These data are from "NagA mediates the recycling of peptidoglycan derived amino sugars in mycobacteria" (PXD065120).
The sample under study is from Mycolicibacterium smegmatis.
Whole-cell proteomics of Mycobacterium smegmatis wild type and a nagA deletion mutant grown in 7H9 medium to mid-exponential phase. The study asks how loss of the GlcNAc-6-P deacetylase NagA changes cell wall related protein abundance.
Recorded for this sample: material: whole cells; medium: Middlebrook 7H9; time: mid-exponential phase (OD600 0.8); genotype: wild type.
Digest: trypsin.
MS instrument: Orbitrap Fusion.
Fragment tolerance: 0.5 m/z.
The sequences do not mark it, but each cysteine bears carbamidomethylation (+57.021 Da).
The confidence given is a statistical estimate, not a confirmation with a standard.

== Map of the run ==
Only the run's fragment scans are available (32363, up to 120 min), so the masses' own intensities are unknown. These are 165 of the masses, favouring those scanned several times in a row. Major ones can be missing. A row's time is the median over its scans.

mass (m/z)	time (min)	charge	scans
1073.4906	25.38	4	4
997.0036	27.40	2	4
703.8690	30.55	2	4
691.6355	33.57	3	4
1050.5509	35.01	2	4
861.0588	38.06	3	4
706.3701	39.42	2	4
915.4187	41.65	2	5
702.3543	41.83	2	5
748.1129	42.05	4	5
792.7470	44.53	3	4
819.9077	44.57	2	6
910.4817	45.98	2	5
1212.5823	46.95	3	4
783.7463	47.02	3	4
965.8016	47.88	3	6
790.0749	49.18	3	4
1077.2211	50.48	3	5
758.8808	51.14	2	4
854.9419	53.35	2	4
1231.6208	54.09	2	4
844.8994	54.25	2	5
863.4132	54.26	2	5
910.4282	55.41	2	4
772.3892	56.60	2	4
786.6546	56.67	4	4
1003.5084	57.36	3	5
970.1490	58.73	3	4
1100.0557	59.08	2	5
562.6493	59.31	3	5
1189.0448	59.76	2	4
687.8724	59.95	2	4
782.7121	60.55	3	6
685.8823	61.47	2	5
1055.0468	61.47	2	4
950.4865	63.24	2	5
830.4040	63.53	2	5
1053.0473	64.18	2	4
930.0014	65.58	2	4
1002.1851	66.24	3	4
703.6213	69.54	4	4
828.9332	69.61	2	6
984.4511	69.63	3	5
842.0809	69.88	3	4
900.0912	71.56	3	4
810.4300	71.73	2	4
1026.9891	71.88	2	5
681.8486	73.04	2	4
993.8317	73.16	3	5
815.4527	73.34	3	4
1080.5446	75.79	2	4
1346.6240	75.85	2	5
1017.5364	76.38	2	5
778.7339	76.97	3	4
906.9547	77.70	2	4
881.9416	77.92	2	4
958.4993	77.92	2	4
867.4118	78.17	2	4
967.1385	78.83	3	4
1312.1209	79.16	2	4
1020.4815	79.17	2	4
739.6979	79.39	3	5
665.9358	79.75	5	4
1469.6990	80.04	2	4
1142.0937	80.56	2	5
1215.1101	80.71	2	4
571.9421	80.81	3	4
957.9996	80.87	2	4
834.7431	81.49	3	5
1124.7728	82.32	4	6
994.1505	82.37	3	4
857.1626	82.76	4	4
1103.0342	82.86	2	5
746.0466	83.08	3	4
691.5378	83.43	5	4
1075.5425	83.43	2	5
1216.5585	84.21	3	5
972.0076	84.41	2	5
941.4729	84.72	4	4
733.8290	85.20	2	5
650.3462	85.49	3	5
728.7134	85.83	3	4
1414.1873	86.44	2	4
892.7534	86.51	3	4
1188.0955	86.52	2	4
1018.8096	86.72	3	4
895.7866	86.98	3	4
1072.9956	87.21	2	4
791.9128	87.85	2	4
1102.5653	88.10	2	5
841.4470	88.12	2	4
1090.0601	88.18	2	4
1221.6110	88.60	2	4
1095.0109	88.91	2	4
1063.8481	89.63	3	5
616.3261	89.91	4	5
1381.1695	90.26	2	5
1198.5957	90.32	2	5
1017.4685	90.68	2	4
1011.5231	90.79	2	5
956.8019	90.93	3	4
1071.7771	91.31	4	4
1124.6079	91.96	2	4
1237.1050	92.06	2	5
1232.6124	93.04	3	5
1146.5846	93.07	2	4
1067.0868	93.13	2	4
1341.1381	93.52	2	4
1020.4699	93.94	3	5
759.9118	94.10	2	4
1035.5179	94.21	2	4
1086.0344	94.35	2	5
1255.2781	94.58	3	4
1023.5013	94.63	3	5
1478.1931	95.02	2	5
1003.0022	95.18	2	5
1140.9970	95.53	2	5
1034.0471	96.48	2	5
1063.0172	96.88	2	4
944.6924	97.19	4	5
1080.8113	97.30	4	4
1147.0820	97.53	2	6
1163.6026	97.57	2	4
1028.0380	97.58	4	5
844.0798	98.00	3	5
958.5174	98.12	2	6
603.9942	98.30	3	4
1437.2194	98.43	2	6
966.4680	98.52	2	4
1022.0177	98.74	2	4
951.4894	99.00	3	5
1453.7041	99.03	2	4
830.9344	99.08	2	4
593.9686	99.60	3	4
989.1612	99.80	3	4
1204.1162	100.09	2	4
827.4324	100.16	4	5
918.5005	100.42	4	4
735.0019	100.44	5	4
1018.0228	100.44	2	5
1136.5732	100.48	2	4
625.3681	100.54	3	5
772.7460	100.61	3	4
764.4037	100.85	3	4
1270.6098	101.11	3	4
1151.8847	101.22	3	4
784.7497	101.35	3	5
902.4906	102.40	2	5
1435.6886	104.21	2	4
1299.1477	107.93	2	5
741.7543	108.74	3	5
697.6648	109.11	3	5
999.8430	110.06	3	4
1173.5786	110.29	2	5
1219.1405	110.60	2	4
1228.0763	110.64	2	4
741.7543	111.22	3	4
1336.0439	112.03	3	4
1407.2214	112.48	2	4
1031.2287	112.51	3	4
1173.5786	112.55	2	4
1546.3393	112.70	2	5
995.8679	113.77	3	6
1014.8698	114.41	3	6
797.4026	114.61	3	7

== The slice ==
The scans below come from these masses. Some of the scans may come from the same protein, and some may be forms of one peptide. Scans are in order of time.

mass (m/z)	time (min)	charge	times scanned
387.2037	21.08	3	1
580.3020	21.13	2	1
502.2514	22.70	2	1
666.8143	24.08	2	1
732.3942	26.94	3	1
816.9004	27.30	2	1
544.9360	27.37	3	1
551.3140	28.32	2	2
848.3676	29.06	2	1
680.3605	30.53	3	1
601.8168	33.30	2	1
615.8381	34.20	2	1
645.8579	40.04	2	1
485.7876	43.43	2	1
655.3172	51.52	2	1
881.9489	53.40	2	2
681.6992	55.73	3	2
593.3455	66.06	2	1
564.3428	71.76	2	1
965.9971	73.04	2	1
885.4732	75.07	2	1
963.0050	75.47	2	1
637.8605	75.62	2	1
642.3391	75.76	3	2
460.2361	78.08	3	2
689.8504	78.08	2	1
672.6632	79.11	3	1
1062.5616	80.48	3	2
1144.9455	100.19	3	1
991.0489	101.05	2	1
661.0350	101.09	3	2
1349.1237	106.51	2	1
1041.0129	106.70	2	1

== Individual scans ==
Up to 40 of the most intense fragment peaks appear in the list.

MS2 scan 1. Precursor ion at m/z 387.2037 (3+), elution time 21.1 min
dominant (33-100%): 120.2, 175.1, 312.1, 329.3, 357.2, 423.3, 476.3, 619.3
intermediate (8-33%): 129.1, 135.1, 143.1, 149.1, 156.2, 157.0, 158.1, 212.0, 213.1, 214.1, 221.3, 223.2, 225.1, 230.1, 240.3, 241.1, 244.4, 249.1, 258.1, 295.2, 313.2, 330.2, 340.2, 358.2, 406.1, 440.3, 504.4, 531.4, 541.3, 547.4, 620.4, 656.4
Explained peaks:
- 175.1: y1 +R
- 312.1: y2 +H
- 440.3: y3 +Q
- 541.3: y4 +T
- 656.4: y5 +D
- 258.1: b2 +RT
- 357.2: b3 +V
- 504.4: b4 +F
- 619.3: b5 +D
- 295.2: y2-NH3
- 423.3: y3-NH3
- 241.1: b2-NH3
- 340.2: b3-NH3
- 129.1: a1
- 230.1: a2
- 120.2: F immonium
- 358.2: b3 iso1
- 620.4: b5 iso1
Likeliest peptide: RTVFDTQHR, 0.99
From: Phosphoenolpyruvate carboxylase (ppc, A0QWX4)

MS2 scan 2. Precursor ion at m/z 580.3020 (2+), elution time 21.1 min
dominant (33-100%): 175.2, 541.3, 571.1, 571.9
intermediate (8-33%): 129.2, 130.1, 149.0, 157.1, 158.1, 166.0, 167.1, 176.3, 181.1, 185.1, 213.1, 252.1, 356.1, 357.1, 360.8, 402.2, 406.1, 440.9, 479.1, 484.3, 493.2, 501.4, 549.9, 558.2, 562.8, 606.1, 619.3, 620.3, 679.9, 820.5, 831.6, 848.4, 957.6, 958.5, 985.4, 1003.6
Same neutral mass as scan 1, in a different charge state and at about the same time. Recurring here: that scan's b3, b5, y1 and y4.
Explained peaks:
- 175.2: y1 +R
- 541.3: y4 +TQH
- 402.2: y6²⁺ +FD
- 1003.6: y8 +TV
- 357.1: b3 +RTV
- 619.3: b5 +FD
- 360.8: b6²⁺ +T
- 848.4: b7 +Q
- 985.4: b8 +H
- 157.1: y1-H2O
- 158.1: y1-NH3
- 129.2: a1
- 820.5: a7
- 493.2: b8²⁺ or y8-H2O²⁺
- 571.1: precursor-H2O²⁺
- 620.3: b5 iso1
Likeliest peptide: RTVFDTQHR, 0.99
From: Phosphoenolpyruvate carboxylase (ppc, A0QWX4)

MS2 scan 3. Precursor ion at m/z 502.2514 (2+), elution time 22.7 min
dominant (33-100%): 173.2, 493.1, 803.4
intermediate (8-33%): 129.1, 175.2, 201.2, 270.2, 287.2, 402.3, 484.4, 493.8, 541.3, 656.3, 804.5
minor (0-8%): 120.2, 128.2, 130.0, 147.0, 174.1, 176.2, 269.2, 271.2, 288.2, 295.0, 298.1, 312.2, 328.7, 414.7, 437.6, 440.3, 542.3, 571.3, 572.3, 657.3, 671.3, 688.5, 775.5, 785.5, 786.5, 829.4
Relative to scan 1, this peptide measures about 156.10 Da lighter. The peaks in common include that scan's y1, y2, y3, y4 and y5. Moved by the same mass: that scan's b3 to 201.2 (b2 here).
Explained peaks:
- 175.2: y1 +R
- 312.2: y2 +H
- 440.3: y3 +Q
- 541.3: y4 +T
- 656.3: y5 +D
- 328.7: y5²⁺
- 803.4: y6 +F
- 402.3: y6²⁺
- 201.2: b2 +TV
- 829.4: b7
- 785.5: y6-H2O
- 173.2: a2
- 493.1: precursor-H2O²⁺
- 120.2: F immonium
- 542.3: y4 iso1
- 657.3: y5 iso1
- 804.5: y6 iso1
Likeliest peptide: TVFDTQHR, 0.99
From: Phosphoenolpyruvate carboxylase (ppc, A0QWX4)

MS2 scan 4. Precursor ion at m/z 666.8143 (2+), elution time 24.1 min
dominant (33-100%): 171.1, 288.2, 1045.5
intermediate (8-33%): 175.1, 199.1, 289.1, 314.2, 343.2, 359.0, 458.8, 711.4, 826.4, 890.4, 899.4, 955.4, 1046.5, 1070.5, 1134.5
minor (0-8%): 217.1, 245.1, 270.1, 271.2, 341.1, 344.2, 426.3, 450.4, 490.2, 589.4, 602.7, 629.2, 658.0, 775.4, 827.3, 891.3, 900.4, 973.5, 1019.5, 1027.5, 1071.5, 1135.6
Explained peaks:
- 175.1: y1 +R
- 458.8: y7²⁺
- 1045.5: y8 +E
- 271.2: y2-NH3
- 899.4: y7-NH3
- 270.1: b3-H2O
- 288.2: y2 or b3
- 658.0: precursor-H2O²⁺
- 900.4: y7-NH3 iso1
- 1046.5: y8 iso1
Likeliest peptide: EASEPMREDIR, 0.95
From: Phosphoenolpyruvate carboxylase (ppc, A0QWX4)

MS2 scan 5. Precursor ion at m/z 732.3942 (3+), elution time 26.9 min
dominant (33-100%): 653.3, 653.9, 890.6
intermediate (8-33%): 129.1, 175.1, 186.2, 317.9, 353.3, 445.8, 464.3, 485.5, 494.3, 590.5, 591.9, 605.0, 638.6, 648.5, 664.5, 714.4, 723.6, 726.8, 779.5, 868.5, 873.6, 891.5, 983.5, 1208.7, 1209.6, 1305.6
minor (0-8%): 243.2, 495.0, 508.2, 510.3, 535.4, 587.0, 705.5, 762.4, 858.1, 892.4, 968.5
Explained peaks:
- 175.1: y1 +R
- 510.3: y4 +ATY
- 868.5: y8
- 983.5: y9 +D
- 1208.7: y11 +PQ
- 605.0: y11²⁺
- 1305.6: y12 +P
- 653.3: y12²⁺
- 464.3: b4
- 317.9: b6²⁺ +VA
- 705.5: b7 +A
- 353.3: b7²⁺
- 762.4: b8 +G
- 890.6: b9 +K
- 445.8: b9²⁺
- 494.3: b10²⁺ +P
- 664.5: b13²⁺ +PQD
- 873.6: b9-NH3
- 485.5: b10-H2O²⁺
- 129.1: a1
- 535.4: a5
- 891.5: b9 iso1
- 1209.6: y11 iso1
Likeliest peptide: RAVHVAAGKPPQDSSLAATYR, 0.99
From: Phosphoenolpyruvate carboxylase (ppc, A0QWX4)

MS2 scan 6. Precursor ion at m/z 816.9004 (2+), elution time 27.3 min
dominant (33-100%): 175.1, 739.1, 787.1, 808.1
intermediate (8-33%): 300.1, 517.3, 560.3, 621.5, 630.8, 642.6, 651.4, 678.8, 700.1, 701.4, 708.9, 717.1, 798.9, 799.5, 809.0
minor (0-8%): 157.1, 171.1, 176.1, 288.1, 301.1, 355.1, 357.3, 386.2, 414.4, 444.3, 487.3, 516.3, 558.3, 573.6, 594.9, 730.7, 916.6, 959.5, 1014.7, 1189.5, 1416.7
Explained peaks:
- 175.1: y1 +R
- 444.3: y3 +LR
- 573.6: y4 +E
- 916.6: y7 +IET
- 516.3: y8²⁺ +D
- 651.4: y10²⁺ +NR
- 1416.7: y11 +D
- 708.9: y11²⁺
- 717.1: b6
- 959.5: b8 +IE
- 1189.5: b10 +TE
- 157.1: y1-H2O
- 1014.7: y8-NH3
- 700.1: y11-H2O²⁺ or b6-NH3
- 808.1: precursor-H2O²⁺
Likeliest peptide: TDDNRDIETELRR, 0.99
From: Phosphoenolpyruvate carboxylase (ppc, A0QWX4)

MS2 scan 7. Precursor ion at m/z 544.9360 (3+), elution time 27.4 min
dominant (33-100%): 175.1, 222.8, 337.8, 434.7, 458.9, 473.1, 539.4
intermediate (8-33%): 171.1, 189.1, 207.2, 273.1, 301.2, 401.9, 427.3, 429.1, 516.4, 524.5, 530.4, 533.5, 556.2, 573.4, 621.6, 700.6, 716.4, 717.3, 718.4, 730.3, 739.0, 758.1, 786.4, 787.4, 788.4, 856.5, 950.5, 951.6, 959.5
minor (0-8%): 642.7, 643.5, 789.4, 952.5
Same neutral mass as scan 6, at another charge and at about the same time. The peaks in common include that scan's b6, b8, y1, y4 and y8²⁺.
Explained peaks:
- 175.1: y1 +R
- 222.8: y3²⁺ +LR
- 573.4: y4 +E
- 337.8: y5²⁺ +T
- 458.9: y7²⁺ +IE
- 516.4: y8²⁺ +D
- 434.7: y10³⁺ +NR
- 473.1: y11³⁺ +D
- 717.3: b6
- 959.5: b8 +IE
- 730.3: b12²⁺
- 427.3: y3-NH3
- 786.4: y6-NH3
- 189.1: a2
- 539.4: precursor-H2O³⁺
- 718.4: b6 iso1
Likeliest peptide: TDDNRDIETELRR, 0.99
From: Phosphoenolpyruvate carboxylase (ppc, A0QWX4)

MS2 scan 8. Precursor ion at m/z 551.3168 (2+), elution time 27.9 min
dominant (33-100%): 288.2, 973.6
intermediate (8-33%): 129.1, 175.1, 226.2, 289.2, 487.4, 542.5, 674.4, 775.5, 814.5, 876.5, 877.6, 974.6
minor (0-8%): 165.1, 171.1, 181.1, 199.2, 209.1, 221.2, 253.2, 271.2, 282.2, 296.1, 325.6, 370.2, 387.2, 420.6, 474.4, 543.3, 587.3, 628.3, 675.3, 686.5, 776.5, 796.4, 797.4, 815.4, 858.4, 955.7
Explained peaks:
- 175.1: y1 +R
- 288.2: y2 +L
- 474.4: y4 +AD
- 587.3: y5 +I
- 674.4: y6 +S
- 775.5: y7 +T
- 876.5: y8 +T
- 973.6: y9 +P
- 487.4: y9²⁺
- 226.2: b2 +KP
- 628.3: b6
- 814.5: b8 +AD
- 271.2: y2-NH3
- 955.7: y9-H2O
- 209.1: b2-NH3
- 796.4: b8-H2O
- 542.5: precursor-H2O²⁺
- 675.3: y6 iso1
- 776.5: y7 iso1
- 815.4: b8 iso1
- 877.6: y8 iso1
- 974.6: y9 iso1
Likeliest peptide: KPTTSIADLR, 0.99
From: Phosphoenolpyruvate carboxylase (ppc, A0QWX4)

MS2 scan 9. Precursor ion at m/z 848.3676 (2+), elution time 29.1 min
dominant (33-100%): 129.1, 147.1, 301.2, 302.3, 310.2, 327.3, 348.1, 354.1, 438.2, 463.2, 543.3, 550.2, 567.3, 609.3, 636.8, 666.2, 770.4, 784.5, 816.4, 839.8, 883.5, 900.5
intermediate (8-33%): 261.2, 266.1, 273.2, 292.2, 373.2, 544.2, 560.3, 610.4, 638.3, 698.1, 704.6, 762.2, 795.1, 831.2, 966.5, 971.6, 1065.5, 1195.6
Explained peaks:
- 147.1: y1 +K
- 261.2: y2 +N
- 348.1: y3 +S
- 463.2: y4 +D
- 550.2: y5 +S
- 770.4: y7 +GY
- 883.5: y8 +L
- 762.2: y13²⁺
- 310.2: b3 +DGH
- 438.2: b4 +Q
- 567.3: b5 +E
- 666.2: b6 +V
- 129.1: y1-H2O
- 292.2: b3-H2O
- 966.5: b9-NH3
- 638.3: a6
- 839.8: precursor-H2O²⁺
Likeliest peptide: DGHQEVM(ox)LGYSDSNK, 0.99
From: Phosphoenolpyruvate carboxylase (ppc, A0QWX4)

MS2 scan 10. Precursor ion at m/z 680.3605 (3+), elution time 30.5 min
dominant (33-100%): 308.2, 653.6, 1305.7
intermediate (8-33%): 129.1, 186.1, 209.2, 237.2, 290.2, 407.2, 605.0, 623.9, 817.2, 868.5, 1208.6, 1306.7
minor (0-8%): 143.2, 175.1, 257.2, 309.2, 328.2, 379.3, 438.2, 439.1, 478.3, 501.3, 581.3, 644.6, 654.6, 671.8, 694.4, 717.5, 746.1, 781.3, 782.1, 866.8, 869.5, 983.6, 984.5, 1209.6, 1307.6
Relative to scan 5, the neutral mass is about 156.10 Da lighter. The peaks in common include that scan's y1, y8, y9, y11, y11²⁺, y12 and y12²⁺. Shifted by that mass: that scan's b4 to 308.2 (b3 here).
Explained peaks:
- 175.1: y1 +R
- 581.3: y5
- 694.4: y6 +L
- 868.5: y8 +SS
- 983.6: y9 +D
- 1208.6: y11 +PQ
- 605.0: y11²⁺
- 1305.7: y12 +P
- 653.6: y12²⁺
- 746.1: y14²⁺ +GK
- 817.2: y16²⁺ +AA
- 866.8: y17²⁺ +V
- 623.9: y18³⁺ +H
- 308.2: b3 +AVH
- 407.2: b4 +V
- 478.3: b5 +A
- 644.6: y12-H2O²⁺
- 290.2: b3-H2O
- 143.2: a2
- 379.3: a4
- 869.5: y8 iso1
- 1209.6: y11 iso1
- 1306.7: y12 iso1
Likeliest peptide: AVHVAAGKPPQDSSLAATYR, 0.99
From: Phosphoenolpyruvate carboxylase (ppc, A0QWX4)

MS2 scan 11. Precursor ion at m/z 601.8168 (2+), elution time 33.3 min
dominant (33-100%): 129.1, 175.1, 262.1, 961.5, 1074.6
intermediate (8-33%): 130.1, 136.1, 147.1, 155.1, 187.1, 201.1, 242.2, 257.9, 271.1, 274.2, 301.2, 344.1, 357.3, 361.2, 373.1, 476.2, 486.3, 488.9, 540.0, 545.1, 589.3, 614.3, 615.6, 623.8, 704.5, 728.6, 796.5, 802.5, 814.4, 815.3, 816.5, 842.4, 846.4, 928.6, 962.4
Explained peaks:
- 147.1: y1 +K
- 262.1: y2 +D
- 361.2: y3 +V
- 476.2: y4 +D
- 589.3: y5 +L
- 704.5: y6 +D
- 846.4: y8 +AA
- 961.5: y9 +D
- 1074.6: y10 +L
- 242.2: b2 +KL
- 357.3: b3 +D
- 614.3: b6 +AAD
- 842.4: b8 +LD
- 129.1: y1-H2O
- 344.1: y3-NH3
- 962.4: y9 iso1
Likeliest peptide: KLDAADLDVDK, 0.99
From: Phosphoenolpyruvate carboxylase (ppc, A0QWX4)

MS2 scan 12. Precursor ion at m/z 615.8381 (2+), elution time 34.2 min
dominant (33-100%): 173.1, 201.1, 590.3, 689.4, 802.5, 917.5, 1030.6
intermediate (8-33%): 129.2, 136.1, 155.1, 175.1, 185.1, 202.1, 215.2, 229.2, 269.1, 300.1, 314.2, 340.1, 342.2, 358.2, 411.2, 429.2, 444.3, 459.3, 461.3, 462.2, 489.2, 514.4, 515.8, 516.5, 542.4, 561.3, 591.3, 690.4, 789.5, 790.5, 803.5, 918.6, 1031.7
Explained peaks:
- 461.3: y4
- 590.3: y5 +E
- 689.4: y6 +V
- 802.5: y7 +L
- 917.5: y8 +D
- 459.3: y8²⁺
- 1030.6: y9 +L
- 515.8: y9²⁺
- 201.1: b2 +AE
- 314.2: b3 +L
- 429.2: b4 +D
- 542.4: b5 +L
- 129.2: y1-H2O
- 444.3: y4-NH3
- 411.2: b4-H2O
- 173.1: a2
- 591.3: y5 iso1
- 690.4: y6 iso1
- 803.5: y7 iso1
- 918.6: y8 iso1
- 1031.7: y9 iso1
Likeliest peptide: AELDLVESARK, 0.99
From: Phosphoenolpyruvate carboxylase (ppc, A0QWX4)

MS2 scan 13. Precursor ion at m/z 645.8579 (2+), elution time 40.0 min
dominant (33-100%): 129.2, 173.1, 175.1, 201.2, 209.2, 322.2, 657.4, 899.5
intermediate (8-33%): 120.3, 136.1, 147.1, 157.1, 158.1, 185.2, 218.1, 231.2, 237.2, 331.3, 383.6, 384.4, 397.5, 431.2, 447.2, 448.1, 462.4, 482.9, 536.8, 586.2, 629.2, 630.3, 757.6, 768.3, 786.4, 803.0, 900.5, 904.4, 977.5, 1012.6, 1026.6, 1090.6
Explained peaks:
- 147.1: y1 +K
- 218.1: y2 +A
- 331.3: y3 +L
- 629.2: y6 +AQV
- 977.5: y9 +SNM(ox)
- 1090.6: y10 +L
- 201.2: b2 +TV
- 129.2: y1-H2O
- 173.1: a2
Likeliest peptide: TVLSNM(ox)AQVLAK, 0.99
From: Phosphoenolpyruvate carboxylase (ppc, A0QWX4)

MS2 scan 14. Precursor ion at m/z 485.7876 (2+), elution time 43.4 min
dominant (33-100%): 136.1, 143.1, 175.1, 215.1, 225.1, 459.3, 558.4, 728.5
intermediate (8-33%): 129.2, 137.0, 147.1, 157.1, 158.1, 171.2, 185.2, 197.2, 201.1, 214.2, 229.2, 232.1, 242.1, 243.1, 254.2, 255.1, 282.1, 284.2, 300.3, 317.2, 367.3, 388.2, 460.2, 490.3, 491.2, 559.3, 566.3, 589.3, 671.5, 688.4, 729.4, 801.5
Explained peaks:
- 175.1: y1 +R
- 317.2: y3 +AA
- 388.2: y4 +A
- 459.3: y5 +A
- 558.4: y6 +V
- 671.5: y7 +I
- 728.5: y8 +G
- 243.1: b2 +EL
- 300.3: b3 +G
- 157.1: y1-H2O
- 158.1: y1-NH3
- 229.2: y2-NH3
- 225.1: b2-H2O
- 282.1: b3-H2O
- 215.1: a2
- 460.2: y5 iso1
- 559.3: y6 iso1
- 729.4: y8 iso1
Likeliest peptide: ELGIVAAAAR, 0.99
From: Phosphoenolpyruvate carboxylase (ppc, A0QWX4)

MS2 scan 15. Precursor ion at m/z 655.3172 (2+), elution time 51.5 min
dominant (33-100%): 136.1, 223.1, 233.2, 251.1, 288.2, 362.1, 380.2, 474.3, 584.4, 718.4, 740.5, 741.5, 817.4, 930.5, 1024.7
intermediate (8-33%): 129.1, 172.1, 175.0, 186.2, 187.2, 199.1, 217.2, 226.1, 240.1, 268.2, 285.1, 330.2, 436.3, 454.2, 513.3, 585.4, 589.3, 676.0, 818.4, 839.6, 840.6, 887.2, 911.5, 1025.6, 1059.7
Explained peaks:
- 175.0: y1 +R
- 288.2: y2 +L
- 474.3: y4 +AD
- 589.3: y5 +D
- 718.4: y6 +E
- 817.4: y7 +V
- 930.5: y8 +L
- 1059.7: y9 +E
- 251.1: b2 +YS
- 380.2: b3 +E
- 233.2: b2-H2O
- 362.1: b3-H2O
- 223.1: a2
Likeliest peptide: YSELVEDADLR, 0.99
From: Phosphoenolpyruvate carboxylase (ppc, A0QWX4)

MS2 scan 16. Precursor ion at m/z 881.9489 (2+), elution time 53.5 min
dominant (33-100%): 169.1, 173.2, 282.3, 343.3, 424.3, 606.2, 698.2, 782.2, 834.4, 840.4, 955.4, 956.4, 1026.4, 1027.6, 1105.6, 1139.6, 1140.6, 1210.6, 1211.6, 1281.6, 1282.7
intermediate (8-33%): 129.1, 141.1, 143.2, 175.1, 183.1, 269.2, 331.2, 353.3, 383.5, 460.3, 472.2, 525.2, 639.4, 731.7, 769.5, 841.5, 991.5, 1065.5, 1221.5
Explained peaks:
- 175.1: y1 +R
- 343.3: y3 +PA
- 472.2: y4 +E
- 769.5: y6 +CH
- 840.4: y7 +A
- 955.4: y8 +D
- 1026.4: y9 +A
- 1139.6: y10 +L
- 1210.6: y11 +A
- 1281.6: y12 +A
- 698.2: y13²⁺ +L
- 782.2: y15²⁺ +PA
- 183.1: b2-H2O
- 173.2: a2
- 525.2: a6
- 841.5: y7 iso1
- 956.4: y8 iso1
- 1027.6: y9 iso1
- 1140.6: y10 iso1
Likeliest peptide: VTPALAALADACHEPAR, 0.99
From: Phosphoenolpyruvate carboxylase (ppc, A0QWX4)

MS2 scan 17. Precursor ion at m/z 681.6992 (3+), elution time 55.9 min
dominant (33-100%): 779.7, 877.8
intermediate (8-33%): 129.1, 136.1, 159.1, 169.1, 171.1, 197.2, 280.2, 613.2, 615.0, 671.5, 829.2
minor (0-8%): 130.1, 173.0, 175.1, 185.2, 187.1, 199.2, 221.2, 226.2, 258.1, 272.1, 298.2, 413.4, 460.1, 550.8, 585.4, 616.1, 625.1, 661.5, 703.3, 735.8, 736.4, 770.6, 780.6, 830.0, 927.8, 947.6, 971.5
Explained peaks:
- 175.1: y1 +R
- 460.1: y4 +PTS
- 703.3: y6 +SR
- 550.8: y10²⁺
- 615.0: y12²⁺ +GA
- 671.5: y13²⁺ +I
- 735.8: y14²⁺ +E
- 779.7: y15²⁺ +S
- 829.2: y16²⁺ +V
- 877.8: y17²⁺ +P
- 971.5: y19²⁺ +ST
- 613.2: y18-H2O³⁺
- 171.1: b2-H2O
- 272.1: b3-H2O
Likeliest peptide: TSTPVSEIGALNIGSRPTSR, 0.99
From: Phosphoenolpyruvate carboxylase (ppc, A0QWX4)

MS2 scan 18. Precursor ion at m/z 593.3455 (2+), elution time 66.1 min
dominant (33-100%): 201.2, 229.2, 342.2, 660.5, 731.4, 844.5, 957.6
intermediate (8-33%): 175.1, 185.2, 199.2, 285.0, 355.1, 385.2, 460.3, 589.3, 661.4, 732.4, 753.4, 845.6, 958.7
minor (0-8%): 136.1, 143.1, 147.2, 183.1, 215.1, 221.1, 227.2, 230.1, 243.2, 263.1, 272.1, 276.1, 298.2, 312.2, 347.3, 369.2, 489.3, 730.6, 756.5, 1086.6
Explained peaks:
- 175.1: y1 +R
- 276.1: y2 +T
- 347.3: y3 +A
- 460.3: y4 +I
- 589.3: y5 +E
- 660.5: y6 +A
- 731.4: y7 +A
- 844.5: y8 +L
- 957.6: y9 +L
- 1086.6: y10 +E
- 229.2: b2 +VE
- 342.2: b3 +L
- 201.2: a2
- 661.4: y6 iso1
- 732.4: y7 iso1
- 845.6: y8 iso1
- 958.7: y9 iso1
Likeliest peptide: VELLAAEIATR, 0.99
From: Phosphoenolpyruvate carboxylase (ppc, A0QWX4)

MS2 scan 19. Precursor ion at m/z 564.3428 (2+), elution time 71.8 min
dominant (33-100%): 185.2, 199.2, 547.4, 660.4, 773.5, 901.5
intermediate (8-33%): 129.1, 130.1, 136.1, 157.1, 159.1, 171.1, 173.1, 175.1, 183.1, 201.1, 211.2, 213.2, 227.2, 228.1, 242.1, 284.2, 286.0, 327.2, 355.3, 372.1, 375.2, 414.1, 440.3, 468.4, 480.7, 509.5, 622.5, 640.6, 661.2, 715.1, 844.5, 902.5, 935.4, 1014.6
Explained peaks:
- 175.1: y1 +R
- 375.2: y3 +TV
- 547.4: y5 +GD
- 660.4: y6 +L
- 773.5: y7 +I
- 844.5: y8 +A
- 901.5: y9 +G
- 1014.6: y10 +L
- 227.2: b2 +LL
- 284.2: b3 +G
- 355.3: b4 +A
- 468.4: b5 +I
- 157.1: y1-H2O
- 199.2: a2
- 327.2: a4
- 440.3: a5
- 661.2: y6 iso1
- 902.5: y9 iso1
Likeliest peptide: LLGAILGDTVR, 0.99
From: Phosphoenolpyruvate carboxylase (ppc, A0QWX4)

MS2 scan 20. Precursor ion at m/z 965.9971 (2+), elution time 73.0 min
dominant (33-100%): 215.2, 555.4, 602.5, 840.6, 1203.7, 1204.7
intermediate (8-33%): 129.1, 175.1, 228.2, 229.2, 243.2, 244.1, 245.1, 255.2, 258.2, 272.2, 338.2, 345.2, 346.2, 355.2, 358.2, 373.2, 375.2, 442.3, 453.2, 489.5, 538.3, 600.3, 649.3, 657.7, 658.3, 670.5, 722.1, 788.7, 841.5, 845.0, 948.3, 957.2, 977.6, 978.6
Explained peaks:
- 175.1: y1 +R
- 272.2: y2 +P
- 442.3: y4 +GL
- 555.4: y5 +L
- 670.5: y6 +D
- 840.6: y8 +GL
- 977.6: y9 +H
- 489.5: y9²⁺
- 1203.7: y11 +PE
- 602.5: y11²⁺
- 788.7: y14²⁺ +DEQ
- 845.0: y15²⁺ +L
- 243.2: b2 +EI
- 600.3: b5 +LDE
- 255.2: y2-NH3
- 722.1: y13-H2O²⁺
- 338.2: b3-H2O
- 453.2: b4-H2O
- 215.2: a2
- 957.2: precursor-H2O²⁺
- 841.5: y8 iso1
- 978.6: y9 iso1
- 1204.7: y11 iso1
Likeliest peptide: EILDEQPEHGLDLGLPR, 0.99
From: Phosphoenolpyruvate carboxylase (ppc, A0QWX4)

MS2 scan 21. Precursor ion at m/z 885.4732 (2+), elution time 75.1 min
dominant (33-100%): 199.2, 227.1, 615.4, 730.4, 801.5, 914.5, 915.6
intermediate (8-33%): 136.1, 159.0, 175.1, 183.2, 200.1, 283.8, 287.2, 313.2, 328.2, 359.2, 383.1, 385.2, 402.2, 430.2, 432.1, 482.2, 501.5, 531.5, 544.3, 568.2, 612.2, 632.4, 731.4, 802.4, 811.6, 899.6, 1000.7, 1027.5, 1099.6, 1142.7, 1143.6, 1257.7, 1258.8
Explained peaks:
- 175.1: y1 +R
- 359.2: y3 +LA
- 430.2: y4 +A
- 501.5: y5 +A
- 615.4: y6 +N
- 730.4: y7 +D
- 801.5: y8 +A
- 914.5: y9 +L
- 1027.5: y10 +L
- 1142.7: y11 +D
- 1257.7: y12 +D
- 227.1: b2 +LI
- 328.2: b3 +T
- 385.2: b4 +G
- 199.2: a2
- 731.4: y7 iso1
- 802.4: y8 iso1
- 915.6: y9 iso1
- 1143.6: y11 iso1
- 1258.8: y12 iso1
Likeliest peptide: LITGQDDLLADNAALAR, 0.99
From: Phosphoenolpyruvate carboxylase (ppc, A0QWX4)

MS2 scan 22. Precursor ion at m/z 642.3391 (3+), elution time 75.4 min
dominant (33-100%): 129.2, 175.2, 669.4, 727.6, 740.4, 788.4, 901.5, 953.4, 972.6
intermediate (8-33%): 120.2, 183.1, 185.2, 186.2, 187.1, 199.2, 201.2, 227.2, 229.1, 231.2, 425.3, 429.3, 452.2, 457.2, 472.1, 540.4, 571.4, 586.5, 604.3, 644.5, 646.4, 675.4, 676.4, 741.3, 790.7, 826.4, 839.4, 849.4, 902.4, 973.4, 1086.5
Explained peaks:
- 175.2: y1 +R
- 425.3: y3 +IH
- 540.4: y4 +D
- 669.4: y5 +E
- 740.4: y6 +A
- 839.4: y7 +V
- 953.4: y8 +N
- 457.2: b4
- 229.1: b4²⁺
- 604.3: b5 +F
- 675.4: b6 +A
- 788.4: b7 +L
- 901.5: b8 +L
- 972.6: b9 +A
- 1086.5: b10 +N
- 201.2: b2-H2O
- 120.2: F immonium
- 741.3: y6 iso1
- 973.4: b9 iso1
Likeliest peptide: AFTHFALLANVAEDIHR, 0.99
From: Phosphoenolpyruvate carboxylase (ppc, A0QWX4)

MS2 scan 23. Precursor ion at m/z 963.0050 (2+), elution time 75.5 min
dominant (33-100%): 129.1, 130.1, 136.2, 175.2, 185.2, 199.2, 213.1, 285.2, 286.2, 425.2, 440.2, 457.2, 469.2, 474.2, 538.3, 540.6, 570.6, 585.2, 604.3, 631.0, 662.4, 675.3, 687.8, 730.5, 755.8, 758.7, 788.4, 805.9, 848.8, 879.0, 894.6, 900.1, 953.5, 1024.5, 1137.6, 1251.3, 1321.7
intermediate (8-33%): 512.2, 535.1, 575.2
Same neutral mass as scan 22, in a different charge state and at about the same time. Recurring here: that scan's b4, b5, b6, b7, y1, y3 and y8.
Explained peaks:
- 175.2: y1 +R
- 425.2: y3 +IH
- 953.5: y8
- 1024.5: y9 +A
- 1137.6: y10 +L
- 1321.7: y12 +AL
- 457.2: b4
- 604.3: b5 +F
- 675.3: b6 +A
- 788.4: b7 +L
Likeliest peptide: AFTHFALLANVAEDIHR, 0.99
From: Phosphoenolpyruvate carboxylase (ppc, A0QWX4)

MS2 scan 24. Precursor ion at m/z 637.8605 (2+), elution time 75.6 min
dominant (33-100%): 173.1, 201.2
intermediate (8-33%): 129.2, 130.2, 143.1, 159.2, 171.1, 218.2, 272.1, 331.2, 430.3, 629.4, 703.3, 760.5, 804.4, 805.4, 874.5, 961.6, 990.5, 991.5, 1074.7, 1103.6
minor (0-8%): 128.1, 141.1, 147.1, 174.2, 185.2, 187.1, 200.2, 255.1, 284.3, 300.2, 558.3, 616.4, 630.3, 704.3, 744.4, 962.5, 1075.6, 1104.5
Against scan 13, the neutral mass is about 15.99 Da lighter. Shared peaks include that scan's b2, y1, y2, y3 and y6. Shifted by that mass: that scan's y9 to 961.6, y10 to 1074.7.
Explained peaks:
- 147.1: y1 +K
- 218.2: y2 +A
- 331.2: y3 +L
- 430.3: y4 +V
- 558.3: y5 +Q
- 629.4: y6 +A
- 760.5: y7 +M
- 874.5: y8 +N
- 961.6: y9 +S
- 1074.7: y10 +L
- 201.2: b2 +TV
- 129.2: y1-H2O
- 200.2: y2-H2O
- 173.1: a2
- 630.3: y6 iso1
- 962.5: y9 iso1
- 1075.6: y10 iso1
Likeliest peptide: TVLSNMAQVLAK, 0.99
From: Phosphoenolpyruvate carboxylase (ppc, A0QWX4)

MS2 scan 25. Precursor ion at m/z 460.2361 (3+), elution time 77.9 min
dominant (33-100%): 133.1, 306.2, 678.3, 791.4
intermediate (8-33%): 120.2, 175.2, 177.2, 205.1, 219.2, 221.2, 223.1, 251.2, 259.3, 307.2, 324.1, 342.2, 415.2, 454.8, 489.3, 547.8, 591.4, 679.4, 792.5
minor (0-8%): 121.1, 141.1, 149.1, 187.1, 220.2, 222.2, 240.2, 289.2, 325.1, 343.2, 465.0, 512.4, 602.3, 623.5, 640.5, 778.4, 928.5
Explained peaks:
- 175.2: y1 +R
- 306.2: y2 +M
- 591.4: y5 +GLD
- 678.3: y6 +S
- 791.4: y7 +L
- 928.5: y8 +H
- 465.0: y8²⁺
- 640.5: y11²⁺ +FGF
- 289.2: y2-NH3
- 342.2: b6-H2O²⁺
- 219.2: a2
- 120.2: F immonium
- 679.4: y6 iso1
- 792.5: y7 iso1
Likeliest peptide: VFGFHLSGLDMR, 0.99
From: Phosphoenolpyruvate carboxylase (ppc, A0QWX4)

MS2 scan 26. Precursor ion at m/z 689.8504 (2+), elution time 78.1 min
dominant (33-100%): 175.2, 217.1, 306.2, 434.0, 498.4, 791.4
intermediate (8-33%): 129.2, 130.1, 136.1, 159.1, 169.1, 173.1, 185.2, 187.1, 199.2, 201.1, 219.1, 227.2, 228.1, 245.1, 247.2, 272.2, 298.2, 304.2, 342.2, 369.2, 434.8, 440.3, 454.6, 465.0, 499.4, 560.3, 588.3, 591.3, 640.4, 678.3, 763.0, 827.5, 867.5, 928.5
Same neutral mass as scan 25, at another charge and at about the same time. Recurring here: that scan's y1, y2, y5, y6, y7, y8, y8²⁺ and y11²⁺.
Explained peaks:
- 175.2: y1 +R
- 306.2: y2 +M
- 591.3: y5 +GLD
- 678.3: y6 +S
- 791.4: y7 +L
- 928.5: y8 +H
- 465.0: y8²⁺
- 640.4: y11²⁺ +FGF
- 247.2: b2 +VF
- 304.2: b3 +G
- 588.3: b5 +FH
- 827.5: b8-H2O
- 219.1: a2
- 560.3: a5
Likeliest peptide: VFGFHLSGLDMR, 0.99
From: Phosphoenolpyruvate carboxylase (ppc, A0QWX4)

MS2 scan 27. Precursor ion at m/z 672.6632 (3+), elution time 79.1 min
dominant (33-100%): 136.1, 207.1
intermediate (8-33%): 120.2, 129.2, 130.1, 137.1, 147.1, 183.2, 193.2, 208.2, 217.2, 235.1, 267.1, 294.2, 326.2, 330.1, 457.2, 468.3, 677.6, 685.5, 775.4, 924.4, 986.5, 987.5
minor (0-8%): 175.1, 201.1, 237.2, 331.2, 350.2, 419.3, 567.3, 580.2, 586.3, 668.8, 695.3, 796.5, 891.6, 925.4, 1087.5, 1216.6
Explained peaks:
- 147.1: y1 +K
- 294.2: y2 +F
- 457.2: y3 +Y
- 586.3: y4 +E
- 685.5: y5 +V
- 986.5: y8 +PGF
- 1087.5: y9 +T
- 1216.6: y10 +E
- 677.6: y11²⁺ +H
- 891.6: y15²⁺
- 235.1: b2 +AY
- 129.2: y1-H2O
- 217.2: b2-H2O
- 207.1: a2
- 120.2: F immonium
- 136.1: Y immonium
- 987.5: y8 iso1
Likeliest peptide: AYSELVHETPGFVEYFK, 0.99
From: Phosphoenolpyruvate carboxylase (ppc, A0QWX4)

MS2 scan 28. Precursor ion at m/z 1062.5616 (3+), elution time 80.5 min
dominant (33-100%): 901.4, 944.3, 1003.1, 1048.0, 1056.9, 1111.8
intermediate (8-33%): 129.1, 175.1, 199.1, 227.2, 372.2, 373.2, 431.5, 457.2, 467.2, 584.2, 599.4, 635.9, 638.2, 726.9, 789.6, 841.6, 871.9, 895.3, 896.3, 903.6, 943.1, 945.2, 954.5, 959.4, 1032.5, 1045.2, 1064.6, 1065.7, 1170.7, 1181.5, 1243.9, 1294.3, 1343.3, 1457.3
Explained peaks:
- 175.1: y1 +R
- 599.4: y5
- 1181.5: y11
- 726.9: y13²⁺ +RD
- 841.6: y16²⁺ +GGD
- 1111.8: y21²⁺
- 901.4: y25³⁺
- 944.3: y26³⁺ +E
- 227.2: b2 +LL
- 1003.1: b18²⁺
- 1243.9: b23²⁺
- 1294.3: b24²⁺ +T
- 467.2: b4-H2O
- 199.1: a2
- 457.2: y8²⁺ or a4
- 1056.9: precursor-H2O³⁺
Likeliest peptide: LLEEPILRPGSWIGGDRDGNPNVTPEVVR, 0.90
From: Phosphoenolpyruvate carboxylase (ppc, A0QWX4)

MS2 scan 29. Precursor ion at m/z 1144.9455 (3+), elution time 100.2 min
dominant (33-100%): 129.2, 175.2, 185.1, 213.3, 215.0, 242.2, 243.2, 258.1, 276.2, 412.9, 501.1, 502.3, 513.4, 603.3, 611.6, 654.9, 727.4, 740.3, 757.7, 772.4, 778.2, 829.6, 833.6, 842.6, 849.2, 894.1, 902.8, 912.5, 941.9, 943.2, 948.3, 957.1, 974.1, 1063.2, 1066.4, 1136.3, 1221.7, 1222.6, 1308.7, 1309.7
Explained peaks:
- 175.2: y1 +R
- 276.2: y2 +T
- 603.3: y5 +PTE
- 740.3: y6 +H
- 912.5: y8 +TA
- 513.4: y9²⁺ +I
- 1221.7: y11 +PV
- 611.6: y11²⁺
- 1308.7: y12 +S
- 654.9: y12²⁺
- 242.2: b2 +KL
- 727.4: b7
- 842.6: b16²⁺
- 957.1: b19²⁺ +TGA
- 1063.2: b21²⁺ +LV
- 1309.7: y12 iso1
Likeliest peptide: KLDAADLDVDKVADTLTGALVSPVITAHPTETR, 0.90
From: Phosphoenolpyruvate carboxylase (ppc, A0QWX4)

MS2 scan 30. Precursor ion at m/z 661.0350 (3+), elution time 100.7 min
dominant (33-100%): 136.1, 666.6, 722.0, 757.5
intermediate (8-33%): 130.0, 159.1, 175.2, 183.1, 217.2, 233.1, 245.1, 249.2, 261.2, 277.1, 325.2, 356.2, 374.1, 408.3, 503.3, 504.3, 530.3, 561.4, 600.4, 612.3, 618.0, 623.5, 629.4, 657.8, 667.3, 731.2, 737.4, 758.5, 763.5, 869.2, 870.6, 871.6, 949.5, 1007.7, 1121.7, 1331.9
Explained peaks:
- 175.2: y1 +R
- 530.3: y4 +ELL
- 629.4: y5 +V
- 757.5: y6 +Q
- 870.6: y7 +L
- 1007.7: y8 +H
- 504.3: y8²⁺
- 1121.7: y9 +N
- 561.4: y9²⁺
- 618.0: y10²⁺ +L
- 1331.9: y11 +P
- 666.6: y11²⁺
- 731.2: y12²⁺ +E
- 869.2: y14²⁺ +YL
- 245.1: b2 +FP
- 408.3: b3 +Y
- 261.2: b4²⁺ +L
- 722.0: y12-H2O²⁺
- 503.3: b4-H2O
- 217.2: a2
- 136.1: Y immonium
- 758.5: y6 iso1
- 871.6: y7 iso1
Likeliest peptide: FPYLEPLNHLQVELLR, 0.99
From: Phosphoenolpyruvate carboxylase (ppc, A0QWX4)

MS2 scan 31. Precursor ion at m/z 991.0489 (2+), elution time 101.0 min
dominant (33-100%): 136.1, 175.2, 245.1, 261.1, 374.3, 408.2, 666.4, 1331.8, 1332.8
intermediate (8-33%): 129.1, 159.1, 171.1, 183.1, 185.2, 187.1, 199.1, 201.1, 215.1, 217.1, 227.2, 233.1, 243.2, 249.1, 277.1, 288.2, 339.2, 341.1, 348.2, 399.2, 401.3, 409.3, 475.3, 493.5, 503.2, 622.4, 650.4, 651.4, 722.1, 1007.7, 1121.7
Same neutral mass as scan 30, at another charge and at about the same time. Recurring here: that scan's b2, b3, y1, y8, y9, y11 and y11²⁺.
Explained peaks:
- 175.2: y1 +R
- 288.2: y2 +L
- 401.3: y3 +L
- 1007.7: y8
- 1121.7: y9 +N
- 1331.8: y11 +PL
- 666.4: y11²⁺
- 245.1: b2 +FP
- 408.2: b3 +Y
- 650.4: b5 +LE
- 722.1: y12-H2O²⁺
- 227.2: b2-H2O
- 503.2: b4-H2O
- 217.1: a2
- 622.4: a5
- 136.1: Y immonium
- 1332.8: y11 iso1
Likeliest peptide: FPYLEPLNHLQVELLR, 0.99
From: Phosphoenolpyruvate carboxylase (ppc, A0QWX4)

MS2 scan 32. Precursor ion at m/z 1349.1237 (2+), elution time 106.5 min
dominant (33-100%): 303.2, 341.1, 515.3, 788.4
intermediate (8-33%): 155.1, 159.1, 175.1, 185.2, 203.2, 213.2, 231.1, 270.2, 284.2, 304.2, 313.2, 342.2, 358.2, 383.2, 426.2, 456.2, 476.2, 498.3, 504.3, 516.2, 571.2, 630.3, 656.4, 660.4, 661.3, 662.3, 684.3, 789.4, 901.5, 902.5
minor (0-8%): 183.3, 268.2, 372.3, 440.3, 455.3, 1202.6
Explained peaks:
- 175.1: y1 +R
- 303.2: y3 +GA
- 515.3: y5 +PD
- 630.3: y6 +D
- 788.4: y8 +GT
- 901.5: y9 +I
- 231.1: b2 +VM
- 498.3: b5 +LPG
- 684.3: b6 +W
- 213.2: b2-H2O
- 1202.6: b12-H2O
- 203.2: a2
- 656.4: a6
- 159.1: W immonium
- 516.2: y5 iso1
- 789.4: y8 iso1
Likeliest peptide: VMLPGWYGTGSAFENWIGTDPDGAR, 0.90
From: Phosphoenolpyruvate carboxylase (ppc, A0QWX4)

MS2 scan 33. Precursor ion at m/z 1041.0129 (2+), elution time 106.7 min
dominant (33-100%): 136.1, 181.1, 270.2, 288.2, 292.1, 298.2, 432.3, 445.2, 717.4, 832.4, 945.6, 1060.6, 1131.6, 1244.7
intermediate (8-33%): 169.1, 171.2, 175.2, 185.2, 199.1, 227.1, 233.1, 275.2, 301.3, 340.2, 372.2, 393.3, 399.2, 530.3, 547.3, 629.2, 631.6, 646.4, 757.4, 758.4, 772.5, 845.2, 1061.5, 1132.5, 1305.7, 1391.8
Explained peaks:
- 175.2: y1 +R
- 288.2: y2 +L
- 432.3: y4 +GS
- 547.3: y5 +D
- 646.4: y6 +V
- 717.4: y7 +A
- 832.4: y8 +D
- 945.6: y9 +L
- 1060.6: y10 +D
- 1131.6: y11 +A
- 1244.7: y12 +L
- 1391.8: y13 +F
- 845.2: y16²⁺ +PAE
- 292.1: b2 +YQ
- 393.3: b3 +T
- 270.2: y2-H2O
- 530.3: y5-NH3
- 275.2: b2-NH3
- 1061.5: y10 iso1
- 1132.5: y11 iso1
Likeliest peptide: YQTPAEFLADLDAVDGSLR, 0.99
From: Phosphoenolpyruvate carboxylase (ppc, A0QWX4)

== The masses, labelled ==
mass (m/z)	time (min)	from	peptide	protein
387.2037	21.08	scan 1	RTVFDTQHR	ppc
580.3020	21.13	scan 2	RTVFDTQHR	ppc
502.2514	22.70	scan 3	TVFDTQHR	ppc
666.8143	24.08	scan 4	EASEPMREDIR	ppc
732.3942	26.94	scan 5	RAVHVAAGKPPQDSSLAATYR	ppc
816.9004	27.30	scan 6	TDDNRDIETELRR	ppc
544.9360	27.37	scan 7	TDDNRDIETELRR	ppc
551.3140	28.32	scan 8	KPTTSIADLR	ppc
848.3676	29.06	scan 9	DGHQEVM(ox)LGYSDSNK	ppc
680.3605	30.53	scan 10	AVHVAAGKPPQDSSLAATYR	ppc
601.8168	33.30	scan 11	KLDAADLDVDK	ppc
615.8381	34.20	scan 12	AELDLVESARK	ppc
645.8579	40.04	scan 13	TVLSNM(ox)AQVLAK	ppc
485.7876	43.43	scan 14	ELGIVAAAAR	ppc
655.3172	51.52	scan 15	YSELVEDADLR	ppc
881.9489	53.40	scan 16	VTPALAALADACHEPAR	ppc
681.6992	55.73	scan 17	TSTPVSEIGALNIGSRPTSR	ppc
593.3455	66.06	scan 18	VELLAAEIATR	ppc
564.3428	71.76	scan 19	LLGAILGDTVR	ppc
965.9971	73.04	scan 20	EILDEQPEHGLDLGLPR	ppc
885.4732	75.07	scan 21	LITGQDDLLADNAALAR	ppc
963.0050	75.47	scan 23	AFTHFALLANVAEDIHR	ppc
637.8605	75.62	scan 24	TVLSNMAQVLAK	ppc
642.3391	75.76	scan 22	AFTHFALLANVAEDIHR	ppc
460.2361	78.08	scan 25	VFGFHLSGLDMR	ppc
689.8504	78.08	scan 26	VFGFHLSGLDMR	ppc
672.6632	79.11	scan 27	AYSELVHETPGFVEYFK	ppc
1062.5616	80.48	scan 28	LLEEPILRPGSWIGGDRDGNPNVTPEVVR	ppc
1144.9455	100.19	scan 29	KLDAADLDVDKVADTLTGALVSPVITAHPTETR	ppc
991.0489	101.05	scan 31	FPYLEPLNHLQVELLR	ppc
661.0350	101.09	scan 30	FPYLEPLNHLQVELLR	ppc
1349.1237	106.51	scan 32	VMLPGWYGTGSAFENWIGTDPDGAR	ppc
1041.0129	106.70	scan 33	YQTPAEFLADLDAVDGSLR	ppc

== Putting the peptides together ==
- Scans 1, 2, 3, 4, 5, 6, 7, 8, 9, 10, 11, 12, 13, 14, 15, 16, 17, 18, 19, 20, 21, 22, 23, 24, 25, 26, 27, 28, 29, 30, 31, 32 and 33: 27 peptides of Phosphoenolpyruvate carboxylase (ppc, A0QWX4). These scans cover residues 23-44, 93-109, 113-166, 168-176, 191-203, 260-288, 322-338, 360-395, 416-427, 459-469, 486-495, 579-593, 607-617, 717-763, 776-800, 816-827, 836-846, 866-882 and 888-903 of its 933 residues.